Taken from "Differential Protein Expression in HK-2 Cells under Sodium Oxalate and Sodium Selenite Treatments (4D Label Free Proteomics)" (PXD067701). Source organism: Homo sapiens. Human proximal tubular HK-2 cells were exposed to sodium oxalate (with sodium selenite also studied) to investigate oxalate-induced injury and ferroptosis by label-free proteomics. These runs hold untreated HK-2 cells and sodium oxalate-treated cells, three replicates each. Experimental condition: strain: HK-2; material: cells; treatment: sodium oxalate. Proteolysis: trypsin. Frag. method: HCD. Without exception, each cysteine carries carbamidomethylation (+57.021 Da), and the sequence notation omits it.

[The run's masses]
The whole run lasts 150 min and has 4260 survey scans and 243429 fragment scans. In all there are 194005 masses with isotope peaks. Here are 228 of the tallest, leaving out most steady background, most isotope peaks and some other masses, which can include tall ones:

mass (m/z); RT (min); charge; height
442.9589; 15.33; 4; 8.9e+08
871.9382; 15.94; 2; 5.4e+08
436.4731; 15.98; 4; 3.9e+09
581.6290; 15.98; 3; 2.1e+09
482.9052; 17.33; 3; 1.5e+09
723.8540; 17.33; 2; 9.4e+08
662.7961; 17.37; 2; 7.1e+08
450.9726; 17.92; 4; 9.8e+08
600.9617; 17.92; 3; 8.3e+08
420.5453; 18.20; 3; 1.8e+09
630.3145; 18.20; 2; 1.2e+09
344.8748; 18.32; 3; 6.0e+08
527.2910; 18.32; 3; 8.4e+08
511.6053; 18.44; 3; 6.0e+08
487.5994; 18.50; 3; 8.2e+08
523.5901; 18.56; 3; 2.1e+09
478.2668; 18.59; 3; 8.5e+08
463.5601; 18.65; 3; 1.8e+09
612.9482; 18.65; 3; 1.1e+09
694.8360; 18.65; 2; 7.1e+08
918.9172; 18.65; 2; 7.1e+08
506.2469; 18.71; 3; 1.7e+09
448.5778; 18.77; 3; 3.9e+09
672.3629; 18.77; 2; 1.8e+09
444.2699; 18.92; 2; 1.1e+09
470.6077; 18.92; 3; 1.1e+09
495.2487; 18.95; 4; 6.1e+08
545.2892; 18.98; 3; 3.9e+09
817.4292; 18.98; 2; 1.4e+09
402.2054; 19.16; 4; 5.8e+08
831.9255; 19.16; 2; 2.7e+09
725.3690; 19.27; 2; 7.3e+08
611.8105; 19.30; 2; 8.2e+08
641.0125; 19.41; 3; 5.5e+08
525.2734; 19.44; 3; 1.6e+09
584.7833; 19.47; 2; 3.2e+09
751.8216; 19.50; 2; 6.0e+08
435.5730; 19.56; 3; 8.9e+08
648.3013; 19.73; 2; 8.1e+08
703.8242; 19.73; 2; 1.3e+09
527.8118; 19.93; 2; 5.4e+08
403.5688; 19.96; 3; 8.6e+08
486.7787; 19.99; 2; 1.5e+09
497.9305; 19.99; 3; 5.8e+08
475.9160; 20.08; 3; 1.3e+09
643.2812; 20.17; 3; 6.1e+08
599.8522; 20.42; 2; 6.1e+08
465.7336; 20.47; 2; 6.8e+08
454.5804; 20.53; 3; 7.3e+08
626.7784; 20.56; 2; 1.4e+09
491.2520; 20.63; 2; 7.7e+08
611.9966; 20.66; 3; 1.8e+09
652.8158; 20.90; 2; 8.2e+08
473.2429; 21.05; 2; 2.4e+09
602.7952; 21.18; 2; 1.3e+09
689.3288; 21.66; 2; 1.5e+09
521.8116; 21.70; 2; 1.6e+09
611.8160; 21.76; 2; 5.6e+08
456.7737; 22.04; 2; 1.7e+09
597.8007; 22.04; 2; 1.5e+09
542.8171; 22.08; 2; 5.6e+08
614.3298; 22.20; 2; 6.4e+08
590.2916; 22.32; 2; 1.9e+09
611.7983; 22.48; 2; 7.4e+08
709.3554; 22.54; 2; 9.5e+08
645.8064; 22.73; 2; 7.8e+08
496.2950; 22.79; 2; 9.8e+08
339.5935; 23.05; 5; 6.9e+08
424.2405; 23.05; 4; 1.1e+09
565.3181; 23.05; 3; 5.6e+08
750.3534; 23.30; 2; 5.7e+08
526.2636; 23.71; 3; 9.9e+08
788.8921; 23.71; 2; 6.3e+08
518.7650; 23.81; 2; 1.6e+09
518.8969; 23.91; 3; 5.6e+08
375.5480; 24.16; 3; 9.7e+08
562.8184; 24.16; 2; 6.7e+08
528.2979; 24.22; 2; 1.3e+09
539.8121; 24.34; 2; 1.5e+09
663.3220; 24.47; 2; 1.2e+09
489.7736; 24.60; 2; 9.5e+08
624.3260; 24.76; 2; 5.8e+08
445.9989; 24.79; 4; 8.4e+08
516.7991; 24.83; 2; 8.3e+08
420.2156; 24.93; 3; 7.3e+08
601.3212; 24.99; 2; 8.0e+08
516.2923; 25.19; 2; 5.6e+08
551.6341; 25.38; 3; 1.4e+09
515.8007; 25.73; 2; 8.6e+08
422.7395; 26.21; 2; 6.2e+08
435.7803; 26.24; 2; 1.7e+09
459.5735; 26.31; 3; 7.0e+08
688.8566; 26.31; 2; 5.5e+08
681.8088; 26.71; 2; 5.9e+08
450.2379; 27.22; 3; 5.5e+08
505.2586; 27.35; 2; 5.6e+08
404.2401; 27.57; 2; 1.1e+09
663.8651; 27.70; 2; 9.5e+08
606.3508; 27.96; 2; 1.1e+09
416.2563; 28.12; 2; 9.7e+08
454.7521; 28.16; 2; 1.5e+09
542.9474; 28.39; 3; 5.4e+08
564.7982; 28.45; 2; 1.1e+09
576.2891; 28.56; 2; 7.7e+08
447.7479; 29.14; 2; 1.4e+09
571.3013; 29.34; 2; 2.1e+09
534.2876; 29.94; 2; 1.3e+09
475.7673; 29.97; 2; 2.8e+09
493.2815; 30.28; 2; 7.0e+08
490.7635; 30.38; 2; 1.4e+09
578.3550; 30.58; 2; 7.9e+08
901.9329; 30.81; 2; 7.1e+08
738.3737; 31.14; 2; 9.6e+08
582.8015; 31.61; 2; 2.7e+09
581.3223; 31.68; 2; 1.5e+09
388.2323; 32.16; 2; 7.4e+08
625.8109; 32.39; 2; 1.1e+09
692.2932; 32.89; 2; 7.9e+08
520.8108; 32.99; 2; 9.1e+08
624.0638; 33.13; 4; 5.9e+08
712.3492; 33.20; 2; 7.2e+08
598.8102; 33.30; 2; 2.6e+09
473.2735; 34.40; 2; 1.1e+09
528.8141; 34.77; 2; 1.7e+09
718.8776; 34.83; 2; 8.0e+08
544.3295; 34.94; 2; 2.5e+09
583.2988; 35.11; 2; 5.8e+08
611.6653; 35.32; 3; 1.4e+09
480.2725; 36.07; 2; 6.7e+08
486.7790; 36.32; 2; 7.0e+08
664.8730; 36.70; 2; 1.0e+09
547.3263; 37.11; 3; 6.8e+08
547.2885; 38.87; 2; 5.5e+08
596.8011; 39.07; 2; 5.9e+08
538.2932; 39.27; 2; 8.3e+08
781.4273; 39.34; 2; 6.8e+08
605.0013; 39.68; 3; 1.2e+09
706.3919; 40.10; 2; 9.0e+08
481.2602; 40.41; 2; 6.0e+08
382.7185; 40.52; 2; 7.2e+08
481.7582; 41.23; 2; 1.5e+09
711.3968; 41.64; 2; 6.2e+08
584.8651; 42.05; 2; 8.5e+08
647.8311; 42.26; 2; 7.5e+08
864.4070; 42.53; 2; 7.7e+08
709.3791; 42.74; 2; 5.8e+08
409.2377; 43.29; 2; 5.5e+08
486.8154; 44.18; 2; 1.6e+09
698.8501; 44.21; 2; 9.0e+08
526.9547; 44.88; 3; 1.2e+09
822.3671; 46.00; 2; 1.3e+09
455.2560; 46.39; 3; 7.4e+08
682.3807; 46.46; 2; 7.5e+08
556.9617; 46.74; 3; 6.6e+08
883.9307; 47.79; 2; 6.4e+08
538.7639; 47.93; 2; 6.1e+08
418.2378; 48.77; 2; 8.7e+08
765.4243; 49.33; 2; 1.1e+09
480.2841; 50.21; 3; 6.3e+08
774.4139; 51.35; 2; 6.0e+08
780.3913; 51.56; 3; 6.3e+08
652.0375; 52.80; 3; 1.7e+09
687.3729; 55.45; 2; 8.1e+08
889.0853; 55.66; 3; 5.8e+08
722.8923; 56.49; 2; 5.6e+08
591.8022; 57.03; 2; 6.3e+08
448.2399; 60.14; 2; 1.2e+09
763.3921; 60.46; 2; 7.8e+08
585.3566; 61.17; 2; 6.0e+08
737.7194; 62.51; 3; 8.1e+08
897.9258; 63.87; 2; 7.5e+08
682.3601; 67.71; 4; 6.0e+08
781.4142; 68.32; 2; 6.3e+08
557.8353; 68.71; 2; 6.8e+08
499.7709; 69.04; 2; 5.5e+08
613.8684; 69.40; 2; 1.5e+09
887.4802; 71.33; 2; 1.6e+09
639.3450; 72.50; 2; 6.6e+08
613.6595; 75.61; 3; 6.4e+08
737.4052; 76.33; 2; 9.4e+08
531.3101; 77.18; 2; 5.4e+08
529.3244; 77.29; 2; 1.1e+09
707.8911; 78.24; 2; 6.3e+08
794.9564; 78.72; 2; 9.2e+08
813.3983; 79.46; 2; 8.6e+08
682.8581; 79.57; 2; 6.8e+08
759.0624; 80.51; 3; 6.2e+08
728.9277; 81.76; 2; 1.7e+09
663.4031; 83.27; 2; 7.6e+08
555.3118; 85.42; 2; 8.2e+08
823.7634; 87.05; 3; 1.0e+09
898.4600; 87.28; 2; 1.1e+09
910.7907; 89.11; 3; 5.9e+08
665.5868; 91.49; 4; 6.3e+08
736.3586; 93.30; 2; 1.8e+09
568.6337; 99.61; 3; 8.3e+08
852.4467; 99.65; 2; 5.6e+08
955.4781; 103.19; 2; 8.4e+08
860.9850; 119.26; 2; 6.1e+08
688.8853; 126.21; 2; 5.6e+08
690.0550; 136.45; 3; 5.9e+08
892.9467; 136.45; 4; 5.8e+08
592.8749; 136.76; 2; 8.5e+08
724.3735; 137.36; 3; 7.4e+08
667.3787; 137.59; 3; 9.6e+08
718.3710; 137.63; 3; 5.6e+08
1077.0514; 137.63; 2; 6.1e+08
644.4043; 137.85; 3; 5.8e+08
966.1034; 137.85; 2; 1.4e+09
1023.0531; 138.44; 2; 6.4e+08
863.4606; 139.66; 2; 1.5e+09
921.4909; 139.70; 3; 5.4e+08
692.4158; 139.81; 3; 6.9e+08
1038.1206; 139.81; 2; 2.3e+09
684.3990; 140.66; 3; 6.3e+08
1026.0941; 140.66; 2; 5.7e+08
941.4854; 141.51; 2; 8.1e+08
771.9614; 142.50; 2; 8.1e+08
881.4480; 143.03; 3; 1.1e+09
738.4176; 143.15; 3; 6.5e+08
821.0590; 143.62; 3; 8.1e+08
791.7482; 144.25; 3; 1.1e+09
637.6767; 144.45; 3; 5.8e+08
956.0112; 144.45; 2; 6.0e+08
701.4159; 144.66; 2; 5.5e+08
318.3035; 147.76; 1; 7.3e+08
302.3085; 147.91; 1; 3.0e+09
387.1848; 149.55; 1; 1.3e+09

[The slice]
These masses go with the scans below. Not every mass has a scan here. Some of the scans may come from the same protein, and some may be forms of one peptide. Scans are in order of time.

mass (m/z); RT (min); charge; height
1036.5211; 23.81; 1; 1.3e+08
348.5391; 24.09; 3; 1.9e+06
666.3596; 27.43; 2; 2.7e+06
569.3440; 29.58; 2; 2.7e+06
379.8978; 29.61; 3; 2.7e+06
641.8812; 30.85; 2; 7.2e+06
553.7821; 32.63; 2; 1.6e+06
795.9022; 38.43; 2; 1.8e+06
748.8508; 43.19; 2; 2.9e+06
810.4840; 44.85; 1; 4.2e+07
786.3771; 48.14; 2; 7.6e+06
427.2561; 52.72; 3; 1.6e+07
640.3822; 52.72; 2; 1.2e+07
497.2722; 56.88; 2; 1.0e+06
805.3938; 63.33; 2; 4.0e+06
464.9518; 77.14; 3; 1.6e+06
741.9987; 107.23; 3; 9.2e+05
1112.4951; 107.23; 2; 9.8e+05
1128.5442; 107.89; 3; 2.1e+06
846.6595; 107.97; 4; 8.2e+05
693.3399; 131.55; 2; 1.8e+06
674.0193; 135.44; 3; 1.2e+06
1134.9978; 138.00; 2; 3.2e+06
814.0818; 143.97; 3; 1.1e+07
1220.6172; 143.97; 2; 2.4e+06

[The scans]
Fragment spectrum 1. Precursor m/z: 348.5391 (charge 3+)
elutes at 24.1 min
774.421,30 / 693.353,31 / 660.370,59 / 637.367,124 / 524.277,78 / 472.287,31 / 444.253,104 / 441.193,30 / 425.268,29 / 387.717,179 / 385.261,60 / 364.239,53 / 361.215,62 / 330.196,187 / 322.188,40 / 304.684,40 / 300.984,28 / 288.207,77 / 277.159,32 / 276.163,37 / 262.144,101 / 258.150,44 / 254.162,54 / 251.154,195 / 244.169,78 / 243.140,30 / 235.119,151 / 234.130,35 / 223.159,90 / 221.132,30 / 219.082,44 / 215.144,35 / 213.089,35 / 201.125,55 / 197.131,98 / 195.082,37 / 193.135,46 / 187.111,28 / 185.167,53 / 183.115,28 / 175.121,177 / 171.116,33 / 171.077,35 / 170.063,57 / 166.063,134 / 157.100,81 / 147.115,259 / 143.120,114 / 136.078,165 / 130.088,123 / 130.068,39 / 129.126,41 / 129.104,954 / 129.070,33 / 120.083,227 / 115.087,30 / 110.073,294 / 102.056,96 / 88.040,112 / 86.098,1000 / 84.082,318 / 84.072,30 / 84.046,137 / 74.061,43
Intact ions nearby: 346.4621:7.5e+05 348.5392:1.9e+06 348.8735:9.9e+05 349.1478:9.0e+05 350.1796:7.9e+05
Peak identities: 147.115 = y1 | 74.061 = y1²⁺ | 262.144 = y2 | 361.215 = y3 | 524.277 = y4 | 637.367 = y5 | 774.421 = y6 | 387.717 = y6²⁺ | 444.253 = y7²⁺ | 157.100 = b2 | 130.088 = y1-NH3 | 129.104 = a2 | 223.159 = int. IH-CO | 251.154 = int. IH | 277.159 = int. IY | 364.239 = int. IHI | 84.082 = imm K-NH3 | 86.098 = imm L/I | 88.040 = imm D | 110.073 = imm H | 136.078 = imm Y
First choice: GVIHIYVDK
Match confidence: 99%

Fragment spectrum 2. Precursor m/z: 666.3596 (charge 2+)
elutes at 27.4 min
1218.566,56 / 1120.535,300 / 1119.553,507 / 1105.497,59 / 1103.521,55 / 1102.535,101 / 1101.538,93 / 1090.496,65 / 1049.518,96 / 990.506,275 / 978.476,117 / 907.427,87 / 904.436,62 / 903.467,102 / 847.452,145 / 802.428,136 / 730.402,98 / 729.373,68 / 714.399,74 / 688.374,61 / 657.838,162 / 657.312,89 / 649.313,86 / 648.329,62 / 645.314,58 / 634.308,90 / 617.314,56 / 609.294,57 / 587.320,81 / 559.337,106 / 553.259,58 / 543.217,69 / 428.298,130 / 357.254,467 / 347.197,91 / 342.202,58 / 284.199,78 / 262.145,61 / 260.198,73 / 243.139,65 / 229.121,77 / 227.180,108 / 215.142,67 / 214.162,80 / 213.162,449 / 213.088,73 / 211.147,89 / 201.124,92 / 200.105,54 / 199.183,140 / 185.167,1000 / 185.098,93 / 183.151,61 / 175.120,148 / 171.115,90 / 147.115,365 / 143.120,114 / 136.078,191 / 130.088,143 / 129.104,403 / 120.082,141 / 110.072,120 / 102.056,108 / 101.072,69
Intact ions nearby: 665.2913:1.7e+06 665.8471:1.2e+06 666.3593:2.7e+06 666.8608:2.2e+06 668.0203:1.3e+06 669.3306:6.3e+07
Peak identities: 147.115 = y1 | 260.198 = y2 | 357.254 = y3 | 428.298 = y4 | 559.337 = y5 | 688.374 = y6 | 802.428 = y7 | 903.467 = y8 | 990.506 = y9 | 1119.553 = y10 | 213.162 = b2 | 342.202 = b3 | 904.436 = b8 | 129.104 = y1-H2O | 130.088 = y1-NH3 | 1101.538 = y10-H2O | 1102.535 = y10-NH3 | 185.167 = a2 | 657.838 = prec-NH3²⁺ | 183.151 = int. PL-CO | 201.124 = int. VE-CO | 211.147 = int. PL | 229.121 = int. VE | 102.056 = imm E
First choice: LVESTNEMAPLK
Match confidence: 99%

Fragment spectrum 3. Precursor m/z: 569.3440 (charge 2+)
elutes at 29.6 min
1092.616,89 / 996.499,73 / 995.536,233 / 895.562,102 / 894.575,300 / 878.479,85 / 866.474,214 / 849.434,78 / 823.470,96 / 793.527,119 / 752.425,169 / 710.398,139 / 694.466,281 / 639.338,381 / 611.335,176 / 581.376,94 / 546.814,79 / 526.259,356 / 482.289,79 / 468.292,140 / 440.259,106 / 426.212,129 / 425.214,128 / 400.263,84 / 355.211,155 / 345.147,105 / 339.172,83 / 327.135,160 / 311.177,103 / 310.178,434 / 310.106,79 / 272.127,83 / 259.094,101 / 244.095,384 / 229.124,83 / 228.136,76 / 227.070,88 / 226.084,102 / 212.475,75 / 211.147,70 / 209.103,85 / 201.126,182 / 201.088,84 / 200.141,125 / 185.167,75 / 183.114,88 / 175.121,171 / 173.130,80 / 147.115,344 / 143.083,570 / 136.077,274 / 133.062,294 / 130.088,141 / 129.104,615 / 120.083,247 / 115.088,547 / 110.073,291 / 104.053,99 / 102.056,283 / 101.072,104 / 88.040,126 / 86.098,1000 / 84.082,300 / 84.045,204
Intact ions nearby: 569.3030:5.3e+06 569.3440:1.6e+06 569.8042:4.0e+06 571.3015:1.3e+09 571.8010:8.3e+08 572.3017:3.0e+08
Peak identities: 147.115 = y1 | 355.211 = y3 | 468.292 = y4 | 581.376 = y5 | 694.466 = y6 | 793.527 = y7 | 894.575 = y8 | 244.095 = b2 | 345.147 = b3 | 129.104 = y1-H2O | 130.088 = y1-NH3 | 200.141 = y2-H2O | 201.126 = y2-NH3 | 226.084 = b2-H2O | 227.070 = b2-NH3 | 327.135 = b3-H2O | 88.040 = a1 | 84.045 = imm Q-NH3 | 84.082 = imm K-NH3 | 86.098 = imm L/I | 101.072 = imm Q | 110.073 = imm H
First choice: DQTVLILHAK
Match confidence: 99%

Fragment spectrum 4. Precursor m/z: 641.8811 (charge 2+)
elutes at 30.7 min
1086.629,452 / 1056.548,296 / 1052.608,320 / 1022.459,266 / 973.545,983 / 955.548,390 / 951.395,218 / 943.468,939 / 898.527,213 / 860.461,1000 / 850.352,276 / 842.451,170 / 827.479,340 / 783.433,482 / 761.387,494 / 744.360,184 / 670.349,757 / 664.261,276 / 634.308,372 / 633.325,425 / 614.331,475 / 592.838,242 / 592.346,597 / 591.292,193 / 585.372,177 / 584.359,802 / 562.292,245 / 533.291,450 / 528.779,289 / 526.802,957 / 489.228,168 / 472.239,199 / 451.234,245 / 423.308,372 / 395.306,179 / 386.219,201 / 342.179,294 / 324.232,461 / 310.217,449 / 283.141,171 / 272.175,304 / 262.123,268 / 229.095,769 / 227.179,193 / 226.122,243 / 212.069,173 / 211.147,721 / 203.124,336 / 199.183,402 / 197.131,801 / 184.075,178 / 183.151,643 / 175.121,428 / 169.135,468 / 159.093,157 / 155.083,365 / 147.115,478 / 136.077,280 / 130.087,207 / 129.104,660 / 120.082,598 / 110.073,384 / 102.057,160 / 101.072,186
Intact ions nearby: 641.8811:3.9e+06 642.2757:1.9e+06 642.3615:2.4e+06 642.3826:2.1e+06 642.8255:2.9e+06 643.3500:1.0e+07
Peak identities: 147.115 = y1 | 562.292 = y5 | 633.325 = y6 | 761.387 = y7 | 860.461 = y8 | 973.545 = y9 | 1086.629 = y10 | 592.346 = y11²⁺ | 197.131 = b2 | 310.217 = b3 | 129.104 = y1-H2O | 130.087 = y1-NH3 | 744.360 = y7-NH3 | 842.451 = y8-H2O | 169.135 = a2 | 324.232 = int. PII | 101.072 = imm Q | 102.057 = imm E
First choice: VPIIVQASQAEK
Match confidence: 99%

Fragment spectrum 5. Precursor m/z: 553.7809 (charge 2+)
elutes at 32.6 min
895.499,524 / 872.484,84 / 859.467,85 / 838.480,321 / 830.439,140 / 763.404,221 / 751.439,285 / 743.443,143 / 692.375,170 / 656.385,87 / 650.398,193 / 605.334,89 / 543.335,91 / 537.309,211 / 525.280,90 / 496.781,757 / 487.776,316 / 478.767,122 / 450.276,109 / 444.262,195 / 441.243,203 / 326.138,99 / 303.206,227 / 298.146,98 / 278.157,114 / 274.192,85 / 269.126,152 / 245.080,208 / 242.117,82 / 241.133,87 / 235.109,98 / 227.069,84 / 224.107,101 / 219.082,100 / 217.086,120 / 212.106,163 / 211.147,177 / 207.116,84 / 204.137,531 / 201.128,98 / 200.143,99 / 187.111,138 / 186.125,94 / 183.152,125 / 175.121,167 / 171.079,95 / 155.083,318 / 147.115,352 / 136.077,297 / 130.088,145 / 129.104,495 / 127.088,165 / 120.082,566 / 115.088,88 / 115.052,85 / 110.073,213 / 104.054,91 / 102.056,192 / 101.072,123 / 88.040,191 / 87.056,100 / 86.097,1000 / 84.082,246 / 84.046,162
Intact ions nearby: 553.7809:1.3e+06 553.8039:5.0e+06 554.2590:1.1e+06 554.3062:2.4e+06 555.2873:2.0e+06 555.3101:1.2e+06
Peak identities: 147.115 = y1 | 278.157 = y2 | 605.334 = y5 | 692.375 = y6 | 763.404 = y7 | 245.080 = b2 | 129.104 = y1-H2O | 130.088 = y1-NH3 | 227.069 = b2-H2O | 326.138 = b3-H2O | 102.056 = a1 | 217.086 = a2 | 84.046 = imm E-H2O | 84.082 = imm K-NH3 | 86.097 = imm L/I | 88.040 = imm D | 104.054 = imm M
First choice: EDVASDLVMK
Match confidence: 95%

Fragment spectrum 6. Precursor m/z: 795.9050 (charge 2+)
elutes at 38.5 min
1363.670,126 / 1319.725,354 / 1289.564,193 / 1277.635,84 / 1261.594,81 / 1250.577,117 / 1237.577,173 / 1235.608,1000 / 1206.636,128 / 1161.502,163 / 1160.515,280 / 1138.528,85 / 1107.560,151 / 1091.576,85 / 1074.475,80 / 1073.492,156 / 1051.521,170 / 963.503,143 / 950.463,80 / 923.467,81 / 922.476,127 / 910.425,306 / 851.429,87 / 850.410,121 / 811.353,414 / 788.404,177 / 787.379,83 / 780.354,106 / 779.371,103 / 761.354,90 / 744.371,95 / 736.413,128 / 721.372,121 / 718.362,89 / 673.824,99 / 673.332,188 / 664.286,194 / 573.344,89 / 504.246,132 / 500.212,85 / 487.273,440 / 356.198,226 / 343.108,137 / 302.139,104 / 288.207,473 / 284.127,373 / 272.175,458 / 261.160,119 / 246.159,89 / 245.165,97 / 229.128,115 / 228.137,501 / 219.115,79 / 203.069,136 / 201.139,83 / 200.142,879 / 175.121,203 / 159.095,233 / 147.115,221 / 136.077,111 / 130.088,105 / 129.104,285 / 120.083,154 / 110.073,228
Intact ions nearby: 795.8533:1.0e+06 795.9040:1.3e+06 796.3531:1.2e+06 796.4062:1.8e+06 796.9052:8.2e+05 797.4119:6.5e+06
Peak identities: 175.121 = y1 | 288.207 = y2 | 573.344 = y5 | 736.413 = y6 | 922.476 = y8 | 1051.521 = y9 | 1235.608 = y11 | 1363.670 = y12 | 228.137 = b2 | 356.198 = b3 | 673.332 = y12-H2O²⁺ | 673.824 = y12-NH3²⁺ | 200.142 = a2 | 136.077 = imm Y
First choice: NIQPSEADYAVDIR
Match confidence: 99%

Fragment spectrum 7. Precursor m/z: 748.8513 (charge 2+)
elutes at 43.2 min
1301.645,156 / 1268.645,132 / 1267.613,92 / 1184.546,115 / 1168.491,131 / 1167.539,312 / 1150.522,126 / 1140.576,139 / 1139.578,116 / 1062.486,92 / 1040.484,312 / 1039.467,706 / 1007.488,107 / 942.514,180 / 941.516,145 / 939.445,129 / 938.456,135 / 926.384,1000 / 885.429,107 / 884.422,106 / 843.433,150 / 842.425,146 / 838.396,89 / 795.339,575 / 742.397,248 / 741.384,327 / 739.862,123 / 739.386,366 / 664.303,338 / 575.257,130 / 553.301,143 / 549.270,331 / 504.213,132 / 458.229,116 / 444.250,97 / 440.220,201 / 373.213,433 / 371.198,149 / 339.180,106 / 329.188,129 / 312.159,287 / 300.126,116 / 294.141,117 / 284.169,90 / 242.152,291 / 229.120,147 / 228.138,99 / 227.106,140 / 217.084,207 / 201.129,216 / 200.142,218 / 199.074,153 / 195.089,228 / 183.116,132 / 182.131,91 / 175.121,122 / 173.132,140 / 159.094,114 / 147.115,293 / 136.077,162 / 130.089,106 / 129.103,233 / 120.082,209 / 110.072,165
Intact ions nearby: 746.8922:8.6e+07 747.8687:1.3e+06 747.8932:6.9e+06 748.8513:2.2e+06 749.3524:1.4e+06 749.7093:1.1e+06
Peak identities: 175.121 = y1 | 549.270 = y5 | 664.303 = y6 | 795.339 = y7 | 926.384 = y8 | 1039.467 = y9 | 1167.539 = y10 | 217.084 = b2 | 458.229 = b4 | 575.257 = y10-H2O²⁺ | 199.074 = b2-H2O | 312.159 = b3-H2O | 440.220 = b4-H2O | 553.301 = b5-H2O | 329.188 = int. SIQ
First choice: ESIQLMMDSETGR
Match confidence: 99%

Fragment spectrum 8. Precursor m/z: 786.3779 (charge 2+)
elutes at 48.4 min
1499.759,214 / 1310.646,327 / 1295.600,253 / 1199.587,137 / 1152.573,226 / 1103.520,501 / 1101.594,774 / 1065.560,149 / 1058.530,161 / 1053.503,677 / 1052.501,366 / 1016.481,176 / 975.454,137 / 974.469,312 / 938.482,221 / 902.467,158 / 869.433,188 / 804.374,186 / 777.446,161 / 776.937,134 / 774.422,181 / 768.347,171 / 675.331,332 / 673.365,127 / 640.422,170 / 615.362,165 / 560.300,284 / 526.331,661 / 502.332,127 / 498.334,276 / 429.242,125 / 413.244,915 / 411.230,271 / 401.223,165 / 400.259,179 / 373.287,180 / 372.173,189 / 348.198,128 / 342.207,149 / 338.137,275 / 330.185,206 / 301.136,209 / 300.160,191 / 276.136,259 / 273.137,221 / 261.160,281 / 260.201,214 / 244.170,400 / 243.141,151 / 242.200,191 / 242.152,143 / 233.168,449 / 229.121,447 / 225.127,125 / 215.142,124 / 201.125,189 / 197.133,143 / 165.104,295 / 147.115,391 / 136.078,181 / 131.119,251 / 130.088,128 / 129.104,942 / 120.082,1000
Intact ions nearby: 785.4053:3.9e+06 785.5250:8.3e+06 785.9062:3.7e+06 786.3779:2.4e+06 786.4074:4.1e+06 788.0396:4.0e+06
Peak identities: 147.115 = y1 | 768.347 = y7 | 1016.481 = y9 | 1103.520 = y10 | 804.374 = b7 | 129.104 = y1-H2O | 130.088 = y1-NH3 | 201.125 = y2-NH3 | 348.198 = y3-NH3 | 1199.587 = y11-NH3 | 338.137 = b3-H2O | 120.082 = imm F
First choice: EPEISFTSDNSFAK
Match confidence: 55%
Other candidates: none of these - 45%

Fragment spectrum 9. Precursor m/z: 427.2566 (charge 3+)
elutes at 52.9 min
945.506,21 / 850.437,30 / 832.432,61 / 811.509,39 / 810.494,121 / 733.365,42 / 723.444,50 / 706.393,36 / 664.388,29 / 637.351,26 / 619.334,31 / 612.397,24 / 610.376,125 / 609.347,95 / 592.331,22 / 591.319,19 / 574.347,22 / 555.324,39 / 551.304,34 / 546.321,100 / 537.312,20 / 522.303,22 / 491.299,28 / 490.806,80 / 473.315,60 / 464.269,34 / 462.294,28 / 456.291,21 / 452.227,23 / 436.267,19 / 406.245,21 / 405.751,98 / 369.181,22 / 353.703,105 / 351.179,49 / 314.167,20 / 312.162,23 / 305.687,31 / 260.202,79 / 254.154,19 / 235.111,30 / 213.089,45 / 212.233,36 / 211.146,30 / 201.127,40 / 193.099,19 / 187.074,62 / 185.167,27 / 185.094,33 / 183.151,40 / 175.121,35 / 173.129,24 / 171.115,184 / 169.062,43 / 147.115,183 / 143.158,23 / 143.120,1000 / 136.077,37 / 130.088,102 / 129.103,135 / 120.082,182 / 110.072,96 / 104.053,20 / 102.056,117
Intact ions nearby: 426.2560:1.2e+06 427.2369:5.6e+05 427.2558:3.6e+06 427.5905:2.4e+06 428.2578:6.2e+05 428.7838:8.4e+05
Peak identities: 147.115 = y1 | 260.202 = y2 | 473.315 = y4 | 610.376 = y5 | 810.494 = y7 | 405.751 = y7²⁺ | 462.294 = y8²⁺ | 490.806 = y9²⁺ | 555.324 = y10²⁺ | 171.115 = b2 | 129.103 = y1-H2O | 130.088 = y1-NH3 | 456.291 = y4-NH3 | 546.321 = y10-H2O²⁺ | 143.120 = a2 | 169.062 = int. EG-H2O | 173.129 = int. LS-CO | 187.074 = int. EG | 201.127 = int. LS | 464.269 = int. LHNV | 102.056 = imm E | 110.072 = imm H
First choice: GIEGLSLHNVLK
Match confidence: 99%

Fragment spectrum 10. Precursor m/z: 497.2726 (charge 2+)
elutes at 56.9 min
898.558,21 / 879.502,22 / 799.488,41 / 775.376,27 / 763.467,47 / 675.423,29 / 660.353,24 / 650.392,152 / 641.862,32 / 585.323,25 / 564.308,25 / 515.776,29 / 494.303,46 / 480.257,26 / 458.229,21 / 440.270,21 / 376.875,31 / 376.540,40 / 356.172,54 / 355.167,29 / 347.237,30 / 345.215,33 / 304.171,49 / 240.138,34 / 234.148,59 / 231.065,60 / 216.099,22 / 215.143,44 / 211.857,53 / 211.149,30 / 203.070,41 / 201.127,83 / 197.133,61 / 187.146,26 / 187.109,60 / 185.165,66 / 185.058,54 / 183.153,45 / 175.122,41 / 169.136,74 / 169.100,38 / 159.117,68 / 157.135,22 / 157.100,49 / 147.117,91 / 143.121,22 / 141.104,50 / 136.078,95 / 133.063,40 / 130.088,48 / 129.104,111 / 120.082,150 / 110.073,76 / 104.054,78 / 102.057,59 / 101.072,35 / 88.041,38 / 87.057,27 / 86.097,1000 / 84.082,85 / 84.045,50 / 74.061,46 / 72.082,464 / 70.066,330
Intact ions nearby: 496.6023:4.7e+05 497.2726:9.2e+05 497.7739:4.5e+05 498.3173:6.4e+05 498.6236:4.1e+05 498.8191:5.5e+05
Peak identities: 147.117 = y1 | 234.148 = y2 | 347.237 = y3 | 494.303 = y4 | 650.392 = y6 | 763.467 = y7 | 231.065 = b2 | 129.104 = y1-H2O | 130.088 = y1-NH3 | 88.041 = a1 | 203.070 = a2 | 157.100 = int. GV | 201.127 = int. LS | 304.171 = int. GVF | 72.082 = imm V | 84.082 = imm K-NH3 | 86.097 = imm L/I | 120.082 = imm F
First choice: DDIGVFLSK
Match confidence: 60%
Other candidates: none of these - 40%

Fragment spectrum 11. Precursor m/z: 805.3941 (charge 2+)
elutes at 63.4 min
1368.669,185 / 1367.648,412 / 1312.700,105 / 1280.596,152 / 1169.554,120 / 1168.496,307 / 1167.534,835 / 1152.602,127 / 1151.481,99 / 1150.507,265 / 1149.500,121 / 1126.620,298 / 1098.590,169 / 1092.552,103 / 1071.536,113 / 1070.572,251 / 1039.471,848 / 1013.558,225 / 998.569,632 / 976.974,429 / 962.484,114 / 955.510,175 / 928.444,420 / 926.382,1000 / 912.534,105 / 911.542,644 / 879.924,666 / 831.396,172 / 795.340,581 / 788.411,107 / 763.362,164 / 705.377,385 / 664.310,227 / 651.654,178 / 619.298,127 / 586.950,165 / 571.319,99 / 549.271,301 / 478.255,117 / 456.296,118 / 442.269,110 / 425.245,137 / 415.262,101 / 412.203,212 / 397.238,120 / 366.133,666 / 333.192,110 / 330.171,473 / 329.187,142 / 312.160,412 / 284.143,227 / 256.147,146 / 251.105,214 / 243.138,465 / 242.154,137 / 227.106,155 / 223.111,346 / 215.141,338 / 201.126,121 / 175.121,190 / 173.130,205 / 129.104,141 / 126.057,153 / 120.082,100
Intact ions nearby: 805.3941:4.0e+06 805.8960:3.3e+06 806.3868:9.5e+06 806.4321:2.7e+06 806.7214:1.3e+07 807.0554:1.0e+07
Compared with scan 7, this peptide measures about 113.09 Da heavier. The peaks in common include that scan's y1, y5, y7, y8, y9 and y10. Moved by the same mass: that scan's b2 to 330.171 (b3 here), b4 to 571.319 (b5 here).
Peak identities: 175.121 = y1 | 333.192 = y3 | 549.271 = y5 | 795.340 = y7 | 926.382 = y8 | 1039.471 = y9 | 1167.534 = y10 | 1367.648 = y12 | 243.138 = b2 | 330.171 = b3 | 571.319 = b5 | 1150.507 = y10-NH3 | 312.160 = b3-H2O | 425.245 = b4-H2O | 215.141 = a2 | 329.187 = int. SIQ | 442.269 = int. SIQL
First choice: IESIQLMMDSETGR
Match confidence: 99%

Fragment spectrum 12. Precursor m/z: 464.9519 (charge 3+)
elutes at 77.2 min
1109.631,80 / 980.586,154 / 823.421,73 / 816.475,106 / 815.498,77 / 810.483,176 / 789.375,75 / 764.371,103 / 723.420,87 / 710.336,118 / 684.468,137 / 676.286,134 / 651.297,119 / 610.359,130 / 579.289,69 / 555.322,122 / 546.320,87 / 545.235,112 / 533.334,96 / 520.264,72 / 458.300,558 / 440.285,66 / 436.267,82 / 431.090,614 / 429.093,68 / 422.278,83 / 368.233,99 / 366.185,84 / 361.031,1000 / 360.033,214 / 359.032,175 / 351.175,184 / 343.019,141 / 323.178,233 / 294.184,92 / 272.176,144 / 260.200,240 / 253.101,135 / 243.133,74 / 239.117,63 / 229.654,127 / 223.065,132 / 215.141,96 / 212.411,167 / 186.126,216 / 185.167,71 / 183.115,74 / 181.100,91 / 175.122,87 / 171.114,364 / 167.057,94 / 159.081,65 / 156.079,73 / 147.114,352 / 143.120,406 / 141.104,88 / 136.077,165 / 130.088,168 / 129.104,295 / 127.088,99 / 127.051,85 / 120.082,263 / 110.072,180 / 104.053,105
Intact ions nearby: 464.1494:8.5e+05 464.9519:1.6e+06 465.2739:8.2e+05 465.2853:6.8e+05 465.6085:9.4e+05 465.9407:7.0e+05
Against scan 9, the neutral mass is about 113.09 Da heavier. The peaks in common include that scan's y1, y2, y7 and y10²⁺.
Peak identities: 147.114 = y1 | 260.200 = y2 | 610.359 = y5 | 810.483 = y7 | 980.586 = y9 | 1109.631 = y10 | 555.322 = y10²⁺ | 171.114 = b2 | 129.104 = y1-H2O | 130.088 = y1-NH3 | 546.320 = y10-H2O²⁺ | 143.120 = a2 | 110.072 = imm H
First choice: LGIEGLSLHNVLK
Match confidence: 99%

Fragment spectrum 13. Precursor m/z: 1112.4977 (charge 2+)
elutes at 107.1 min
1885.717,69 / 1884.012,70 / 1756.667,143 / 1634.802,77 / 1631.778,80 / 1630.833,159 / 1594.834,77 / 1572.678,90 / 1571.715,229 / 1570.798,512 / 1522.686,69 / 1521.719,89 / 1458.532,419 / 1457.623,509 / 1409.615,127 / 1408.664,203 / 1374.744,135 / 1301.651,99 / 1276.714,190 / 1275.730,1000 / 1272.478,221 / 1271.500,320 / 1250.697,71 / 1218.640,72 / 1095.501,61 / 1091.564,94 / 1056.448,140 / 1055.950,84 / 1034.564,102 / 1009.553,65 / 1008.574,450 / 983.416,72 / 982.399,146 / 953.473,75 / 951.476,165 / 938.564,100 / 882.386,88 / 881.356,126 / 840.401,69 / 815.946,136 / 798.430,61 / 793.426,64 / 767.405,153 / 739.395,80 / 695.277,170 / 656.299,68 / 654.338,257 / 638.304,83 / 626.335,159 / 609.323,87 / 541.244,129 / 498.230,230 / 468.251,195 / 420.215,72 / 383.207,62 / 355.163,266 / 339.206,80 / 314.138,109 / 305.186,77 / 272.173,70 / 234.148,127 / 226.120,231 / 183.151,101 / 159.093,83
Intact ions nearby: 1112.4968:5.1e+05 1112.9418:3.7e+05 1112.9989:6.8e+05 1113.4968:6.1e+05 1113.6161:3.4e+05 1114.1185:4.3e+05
Peak identities: 234.148 = y2 | 305.186 = y3 | 420.215 = y4 | 695.277 = y6 | 881.356 = y7 | 982.399 = y8 | 1271.500 = y10 | 1055.950 = y16²⁺ | 339.206 = b3 | 468.251 = b4 | 654.338 = b5 | 183.151 = a2 | 626.335 = a5 | 159.093 = imm W | 1056.448 = y16²⁺ M+1
First choice: LPQEWLWCETWCDDASK
Match confidence: 99%

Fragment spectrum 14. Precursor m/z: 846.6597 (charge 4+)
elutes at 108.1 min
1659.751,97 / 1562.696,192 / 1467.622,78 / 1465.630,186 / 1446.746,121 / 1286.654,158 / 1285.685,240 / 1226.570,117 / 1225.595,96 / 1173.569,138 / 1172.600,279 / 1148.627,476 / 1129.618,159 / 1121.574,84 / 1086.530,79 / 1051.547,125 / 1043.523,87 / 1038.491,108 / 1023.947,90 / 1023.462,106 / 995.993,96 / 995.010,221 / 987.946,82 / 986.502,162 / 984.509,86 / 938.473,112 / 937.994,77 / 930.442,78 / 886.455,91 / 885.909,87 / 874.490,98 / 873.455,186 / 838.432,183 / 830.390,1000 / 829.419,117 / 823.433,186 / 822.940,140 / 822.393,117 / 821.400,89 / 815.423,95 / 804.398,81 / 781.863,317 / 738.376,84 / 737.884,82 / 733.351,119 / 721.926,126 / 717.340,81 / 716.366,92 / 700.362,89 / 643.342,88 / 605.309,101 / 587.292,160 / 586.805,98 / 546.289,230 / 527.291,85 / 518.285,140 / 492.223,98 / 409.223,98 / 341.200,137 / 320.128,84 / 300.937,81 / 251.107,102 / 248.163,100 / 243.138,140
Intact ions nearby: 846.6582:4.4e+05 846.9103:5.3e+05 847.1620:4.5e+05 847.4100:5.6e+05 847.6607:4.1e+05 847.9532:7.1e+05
Peak identities: 341.200 = y3 | 527.291 = y5 | 1465.630 = y13 | 1562.696 = y14 | 781.863 = y14²⁺ | 1659.751 = y15 | 830.390 = y15²⁺ | 987.946 = y18²⁺ | 1023.462 = y19²⁺ | 251.107 = b2 | 822.393 = b8 | 1225.595 = b11 | 821.400 = y15-H2O²⁺ | 885.909 = y16-H2O²⁺ | 320.128 = b3-H2O | 605.309 = b6-H2O | 733.351 = b7-H2O | 804.398 = b8-H2O
First choice: SYSATIQAFQQIAADEPPPEGCNSFFSVHGK
Match confidence: 90%

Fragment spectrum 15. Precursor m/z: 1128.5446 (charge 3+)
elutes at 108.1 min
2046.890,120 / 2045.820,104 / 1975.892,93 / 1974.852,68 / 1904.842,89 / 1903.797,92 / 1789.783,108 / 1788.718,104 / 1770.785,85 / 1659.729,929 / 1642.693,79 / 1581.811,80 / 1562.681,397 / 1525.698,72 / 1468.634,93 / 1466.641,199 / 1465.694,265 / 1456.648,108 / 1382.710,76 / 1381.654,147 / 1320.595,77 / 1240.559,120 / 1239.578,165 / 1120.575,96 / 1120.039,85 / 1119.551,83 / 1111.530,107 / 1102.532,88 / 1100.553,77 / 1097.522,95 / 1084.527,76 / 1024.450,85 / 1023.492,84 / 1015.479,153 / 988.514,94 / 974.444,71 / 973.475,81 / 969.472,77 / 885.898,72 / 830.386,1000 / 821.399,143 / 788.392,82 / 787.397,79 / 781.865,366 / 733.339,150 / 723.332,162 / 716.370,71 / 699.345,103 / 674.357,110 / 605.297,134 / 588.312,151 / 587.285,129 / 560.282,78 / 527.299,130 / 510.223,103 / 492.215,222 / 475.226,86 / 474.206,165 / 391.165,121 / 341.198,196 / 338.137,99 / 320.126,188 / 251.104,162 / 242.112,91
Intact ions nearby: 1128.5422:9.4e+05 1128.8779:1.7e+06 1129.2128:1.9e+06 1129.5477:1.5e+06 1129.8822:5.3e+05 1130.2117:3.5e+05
The same neutral mass as scan 14, in a different charge state and at about the same time. Recurring here: scan 14's b2, y3, y5, y14, y14²⁺, y15 and y15²⁺.
Peak identities: 341.198 = y3 | 527.299 = y5 | 674.357 = y6 | 1239.578 = y11 | 733.339 = y13²⁺ | 1562.681 = y14 | 781.865 = y14²⁺ | 1659.729 = y15 | 830.386 = y15²⁺ | 1903.797 = y17 | 1974.852 = y18 | 251.104 = b2 | 338.137 = b3 | 510.223 = b5 | 969.472 = b9 | 1097.522 = b10 | 1770.785 = y16-H2O | 885.898 = y16-H2O²⁺ | 320.126 = b3-H2O | 391.165 = b4-H2O | 492.215 = b5-H2O | 605.297 = b6-H2O
First choice: SYSATIQAFQQIAADEPPPEGCNSFFSVHGK
Match confidence: 90%

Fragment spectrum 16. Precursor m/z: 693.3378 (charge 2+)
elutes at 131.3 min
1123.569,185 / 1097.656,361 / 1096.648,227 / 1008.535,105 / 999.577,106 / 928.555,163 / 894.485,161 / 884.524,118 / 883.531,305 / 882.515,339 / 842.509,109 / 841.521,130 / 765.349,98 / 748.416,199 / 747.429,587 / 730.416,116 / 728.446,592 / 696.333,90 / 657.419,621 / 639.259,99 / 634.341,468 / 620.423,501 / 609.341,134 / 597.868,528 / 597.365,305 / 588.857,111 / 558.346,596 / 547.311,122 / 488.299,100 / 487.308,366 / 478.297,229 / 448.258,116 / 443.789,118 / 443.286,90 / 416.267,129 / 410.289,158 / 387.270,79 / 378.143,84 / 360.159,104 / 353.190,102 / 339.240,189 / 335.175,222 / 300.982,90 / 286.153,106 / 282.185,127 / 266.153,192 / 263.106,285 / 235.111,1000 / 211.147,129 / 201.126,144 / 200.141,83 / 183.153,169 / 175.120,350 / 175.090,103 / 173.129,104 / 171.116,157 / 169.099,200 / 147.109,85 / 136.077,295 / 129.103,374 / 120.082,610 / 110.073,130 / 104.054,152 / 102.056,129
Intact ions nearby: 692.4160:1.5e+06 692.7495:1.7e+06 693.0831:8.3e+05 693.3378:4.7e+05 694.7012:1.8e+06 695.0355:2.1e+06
Peak identities: 175.120 = y1 | 387.270 = y3 | 547.311 = y4 | 634.341 = y5 | 747.429 = y6 | 894.485 = y7 | 1008.535 = y8 | 1123.569 = y9 | 263.106 = b2 | 639.259 = b5 | 235.111 = a2 | 120.082 = imm F
First choice: DFDNFISCLVR
Match confidence: 99%

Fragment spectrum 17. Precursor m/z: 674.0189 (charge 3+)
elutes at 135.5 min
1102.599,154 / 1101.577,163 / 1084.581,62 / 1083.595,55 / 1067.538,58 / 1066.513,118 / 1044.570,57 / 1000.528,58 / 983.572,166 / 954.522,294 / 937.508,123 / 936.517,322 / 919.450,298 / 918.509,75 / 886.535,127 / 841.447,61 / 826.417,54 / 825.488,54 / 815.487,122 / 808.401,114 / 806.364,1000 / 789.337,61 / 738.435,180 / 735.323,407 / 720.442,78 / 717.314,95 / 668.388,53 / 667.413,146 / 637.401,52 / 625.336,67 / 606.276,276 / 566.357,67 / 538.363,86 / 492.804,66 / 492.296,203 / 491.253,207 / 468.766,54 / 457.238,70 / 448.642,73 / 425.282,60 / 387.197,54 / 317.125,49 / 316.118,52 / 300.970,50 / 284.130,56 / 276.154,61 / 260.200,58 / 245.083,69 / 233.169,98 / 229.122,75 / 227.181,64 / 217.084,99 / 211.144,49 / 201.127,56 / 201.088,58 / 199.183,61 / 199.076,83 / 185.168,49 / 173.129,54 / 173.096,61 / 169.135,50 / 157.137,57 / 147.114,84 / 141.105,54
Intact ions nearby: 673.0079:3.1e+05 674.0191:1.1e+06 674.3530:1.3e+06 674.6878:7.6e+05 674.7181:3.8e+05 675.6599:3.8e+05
Peak identities: 147.114 = y1 | 276.154 = y2 | 491.253 = y4 | 606.276 = y5 | 735.323 = y6 | 806.364 = y7 | 919.450 = y8 | 1066.513 = y9 | 425.282 = b4 | 538.363 = b5 | 667.413 = b6 | 738.435 = b7 | 825.488 = b8 | 954.522 = b9 | 1101.577 = b10 | 387.197 = y3-NH3 | 717.314 = y6-H2O | 789.337 = y7-NH3 | 720.442 = b7-H2O | 936.517 = b9-H2O | 1083.595 = b10-H2O | 201.088 = int. EA | 211.144 = int. PL | 217.084 = int. SE | 316.118 = int. AED | 566.357 = int. PLLLE | 637.401 = int. PLLLEA
First choice: TPLLLEASEFLAEDSQEK
Match confidence: 99%

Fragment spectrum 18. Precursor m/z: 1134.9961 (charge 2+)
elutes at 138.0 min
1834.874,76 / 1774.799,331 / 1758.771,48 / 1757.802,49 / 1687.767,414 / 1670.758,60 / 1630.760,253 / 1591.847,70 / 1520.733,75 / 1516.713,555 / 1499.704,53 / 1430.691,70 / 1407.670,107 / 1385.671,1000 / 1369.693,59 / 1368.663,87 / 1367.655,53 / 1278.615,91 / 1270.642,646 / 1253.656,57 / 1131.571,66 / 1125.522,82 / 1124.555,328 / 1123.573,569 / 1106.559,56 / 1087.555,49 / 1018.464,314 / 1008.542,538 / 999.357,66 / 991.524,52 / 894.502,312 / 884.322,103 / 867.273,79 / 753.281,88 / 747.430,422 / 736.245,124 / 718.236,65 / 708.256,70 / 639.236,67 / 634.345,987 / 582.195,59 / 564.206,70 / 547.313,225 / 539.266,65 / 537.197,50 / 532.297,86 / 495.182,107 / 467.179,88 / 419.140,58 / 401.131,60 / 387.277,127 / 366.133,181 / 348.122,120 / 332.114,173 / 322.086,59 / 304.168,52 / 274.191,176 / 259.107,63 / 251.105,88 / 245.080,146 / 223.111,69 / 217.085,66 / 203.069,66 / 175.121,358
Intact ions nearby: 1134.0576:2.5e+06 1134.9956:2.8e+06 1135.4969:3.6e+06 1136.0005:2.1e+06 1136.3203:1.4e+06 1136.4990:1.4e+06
Against scan 16, the neutral mass is about 883.32 Da heavier. Recurring here: that scan's y1, y3, y4, y5, y6, y7, y8 and y9.
Peak identities: 175.121 = y1 | 274.191 = y2 | 387.277 = y3 | 547.313 = y4 | 634.345 = y5 | 747.430 = y6 | 894.502 = y7 | 1008.542 = y8 | 1123.573 = y9 | 1270.642 = y10 | 1385.671 = y11 | 1516.713 = y12 | 1630.760 = y13 | 1687.767 = y14 | 1774.799 = y15 | 251.105 = b2 | 366.133 = b3 | 495.182 = b4 | 639.236 = b6 | 753.281 = b7 | 884.322 = b8 | 999.357 = b9 | 991.524 = y8-NH3 | 1106.559 = y9-NH3 | 1367.655 = y11-H2O | 1368.663 = y11-NH3 | 1499.704 = y12-NH3 | 1670.758 = y14-NH3 | 1757.802 = y15-NH3 | 348.122 = b3-H2O | 564.206 = b5-H2O | 736.245 = b7-NH3 | 223.111 = a2 | 203.069 = int. SD | 217.085 = int. ES | 245.080 = int. DE | 259.107 = int. SGN | 332.114 = int. SDE
First choice: YSDESGNMDFDNFISCLVR
Match confidence: 99%

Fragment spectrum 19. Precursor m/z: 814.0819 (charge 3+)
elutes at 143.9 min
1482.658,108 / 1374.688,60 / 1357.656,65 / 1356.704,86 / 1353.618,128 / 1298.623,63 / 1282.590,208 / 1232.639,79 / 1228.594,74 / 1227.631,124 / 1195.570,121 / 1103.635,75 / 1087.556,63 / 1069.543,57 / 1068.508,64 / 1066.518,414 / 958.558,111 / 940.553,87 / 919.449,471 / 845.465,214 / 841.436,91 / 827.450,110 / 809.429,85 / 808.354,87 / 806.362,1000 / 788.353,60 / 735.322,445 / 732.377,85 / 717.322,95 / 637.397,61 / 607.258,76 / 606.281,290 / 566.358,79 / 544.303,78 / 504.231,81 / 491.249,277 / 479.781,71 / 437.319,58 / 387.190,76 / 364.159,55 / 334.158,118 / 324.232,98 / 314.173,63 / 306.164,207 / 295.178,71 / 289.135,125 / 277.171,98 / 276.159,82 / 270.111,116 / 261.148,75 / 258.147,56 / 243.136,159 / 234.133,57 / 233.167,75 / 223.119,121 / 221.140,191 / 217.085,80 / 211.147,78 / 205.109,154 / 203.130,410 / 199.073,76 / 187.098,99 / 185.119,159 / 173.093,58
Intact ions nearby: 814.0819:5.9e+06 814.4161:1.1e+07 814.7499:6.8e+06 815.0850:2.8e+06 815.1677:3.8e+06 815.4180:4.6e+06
Against scan 17, this peptide measures about 420.19 Da heavier. The peaks in common include that scan's y2, y4, y5, y6, y7, y8 and y9. Moved by the same mass: scan 17's b4 to 845.465 (b7 here), b5 to 958.558 (b8 here), b9 to 1374.688 (b12 here).
Peak identities: 276.159 = y2 | 491.249 = y4 | 606.281 = y5 | 735.322 = y6 | 806.362 = y7 | 919.449 = y8 | 1066.518 = y9 | 1195.570 = y10 | 1282.590 = y11 | 1353.618 = y12 | 1482.658 = y13 | 334.158 = b2 | 732.377 = b6 | 845.465 = b7 | 958.558 = b8 | 1374.688 = b12 | 258.147 = y2-H2O | 387.190 = y3-NH3 | 717.322 = y6-H2O | 788.353 = y7-H2O | 504.231 = b4-H2O | 827.450 = b7-H2O | 940.553 = b8-H2O | 1356.704 = b12-H2O | 306.164 = a2 | 199.073 = int. SE-H2O | 211.147 = int. PL | 217.085 = int. SE | 243.136 = int. LE | 314.173 = int. LEA | 324.232 = int. PLL | 437.319 = int. PLLL | 566.358 = int. PLLLE | 637.397 = int. PLLLEA
First choice: WFSTPLLLEASEFLAEDSQEK
Match confidence: 99%

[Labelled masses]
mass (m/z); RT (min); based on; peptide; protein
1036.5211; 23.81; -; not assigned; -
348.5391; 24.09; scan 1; GVIHIYVDK; RBM39
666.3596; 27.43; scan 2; LVESTNEMAPLK; UGGT1
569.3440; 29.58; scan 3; DQTVLILHAK; RBPJ
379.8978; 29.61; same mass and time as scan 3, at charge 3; DQTVLILHAK; RBPJ
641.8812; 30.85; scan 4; VPIIVQASQAEK; RBM39 (or a close relative)
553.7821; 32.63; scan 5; EDVASDLVMK; UGGT1
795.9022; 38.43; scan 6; NIQPSEADYAVDIR; UGGT1
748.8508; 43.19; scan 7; ESIQLMMDSETGR; RBM39
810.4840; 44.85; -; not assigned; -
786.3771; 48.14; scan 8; EPEISFTSDNSFAK (uncertain); UGGT1, if the peptide is right
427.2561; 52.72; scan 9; GIEGLSLHNVLK; UGGT1
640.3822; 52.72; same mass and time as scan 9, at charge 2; GIEGLSLHNVLK; UGGT1
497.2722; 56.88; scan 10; DDIGVFLSK (uncertain); RBPJ, if the peptide is right
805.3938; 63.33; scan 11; IESIQLMMDSETGR; RBM39
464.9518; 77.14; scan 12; LGIEGLSLHNVLK; UGGT1
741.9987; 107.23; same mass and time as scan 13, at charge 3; LPQEWLWCETWCDDASK; UGGT1
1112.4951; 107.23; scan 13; LPQEWLWCETWCDDASK; UGGT1
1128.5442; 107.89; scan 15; SYSATIQAFQQIAADEPPPEGCNSFFSVHGK; UGGT1
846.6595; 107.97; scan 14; SYSATIQAFQQIAADEPPPEGCNSFFSVHGK; UGGT1
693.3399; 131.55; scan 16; DFDNFISCLVR; CAPNS1
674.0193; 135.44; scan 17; TPLLLEASEFLAEDSQEK; UGGT1
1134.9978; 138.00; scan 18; YSDESGNMDFDNFISCLVR; CAPNS1
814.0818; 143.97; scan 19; WFSTPLLLEASEFLAEDSQEK; UGGT1
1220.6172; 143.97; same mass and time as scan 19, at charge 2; WFSTPLLLEASEFLAEDSQEK; UGGT1

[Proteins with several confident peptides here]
- Scans 1, 4, 7 and 11: 4 peptides of RNA-binding protein 39 (RBM39, Q14498). These scans cover residues 221-232, 276-289 and 459-467 of its 530 residues. 1 of the peptides could also come from a close relative.
- Scans 2, 5, 6, 9, 12, 13, 14, 15, 17 and 19: 9 peptides of UDP-glucose:glycoprotein glucosyltransferase 1 (UGGT1, Q9NYU2). These scans cover residues 55-75, 126-156, 308-319, 427-439, 441-454, 940-949 and 1468-1484 of its 1555 residues. Scan 8 may belong here too.
- Scans 16 and 18: 2 peptides of Calpain small subunit 1 (CAPNS1, P04632). These scans cover residues 217-235 of its 268 residues.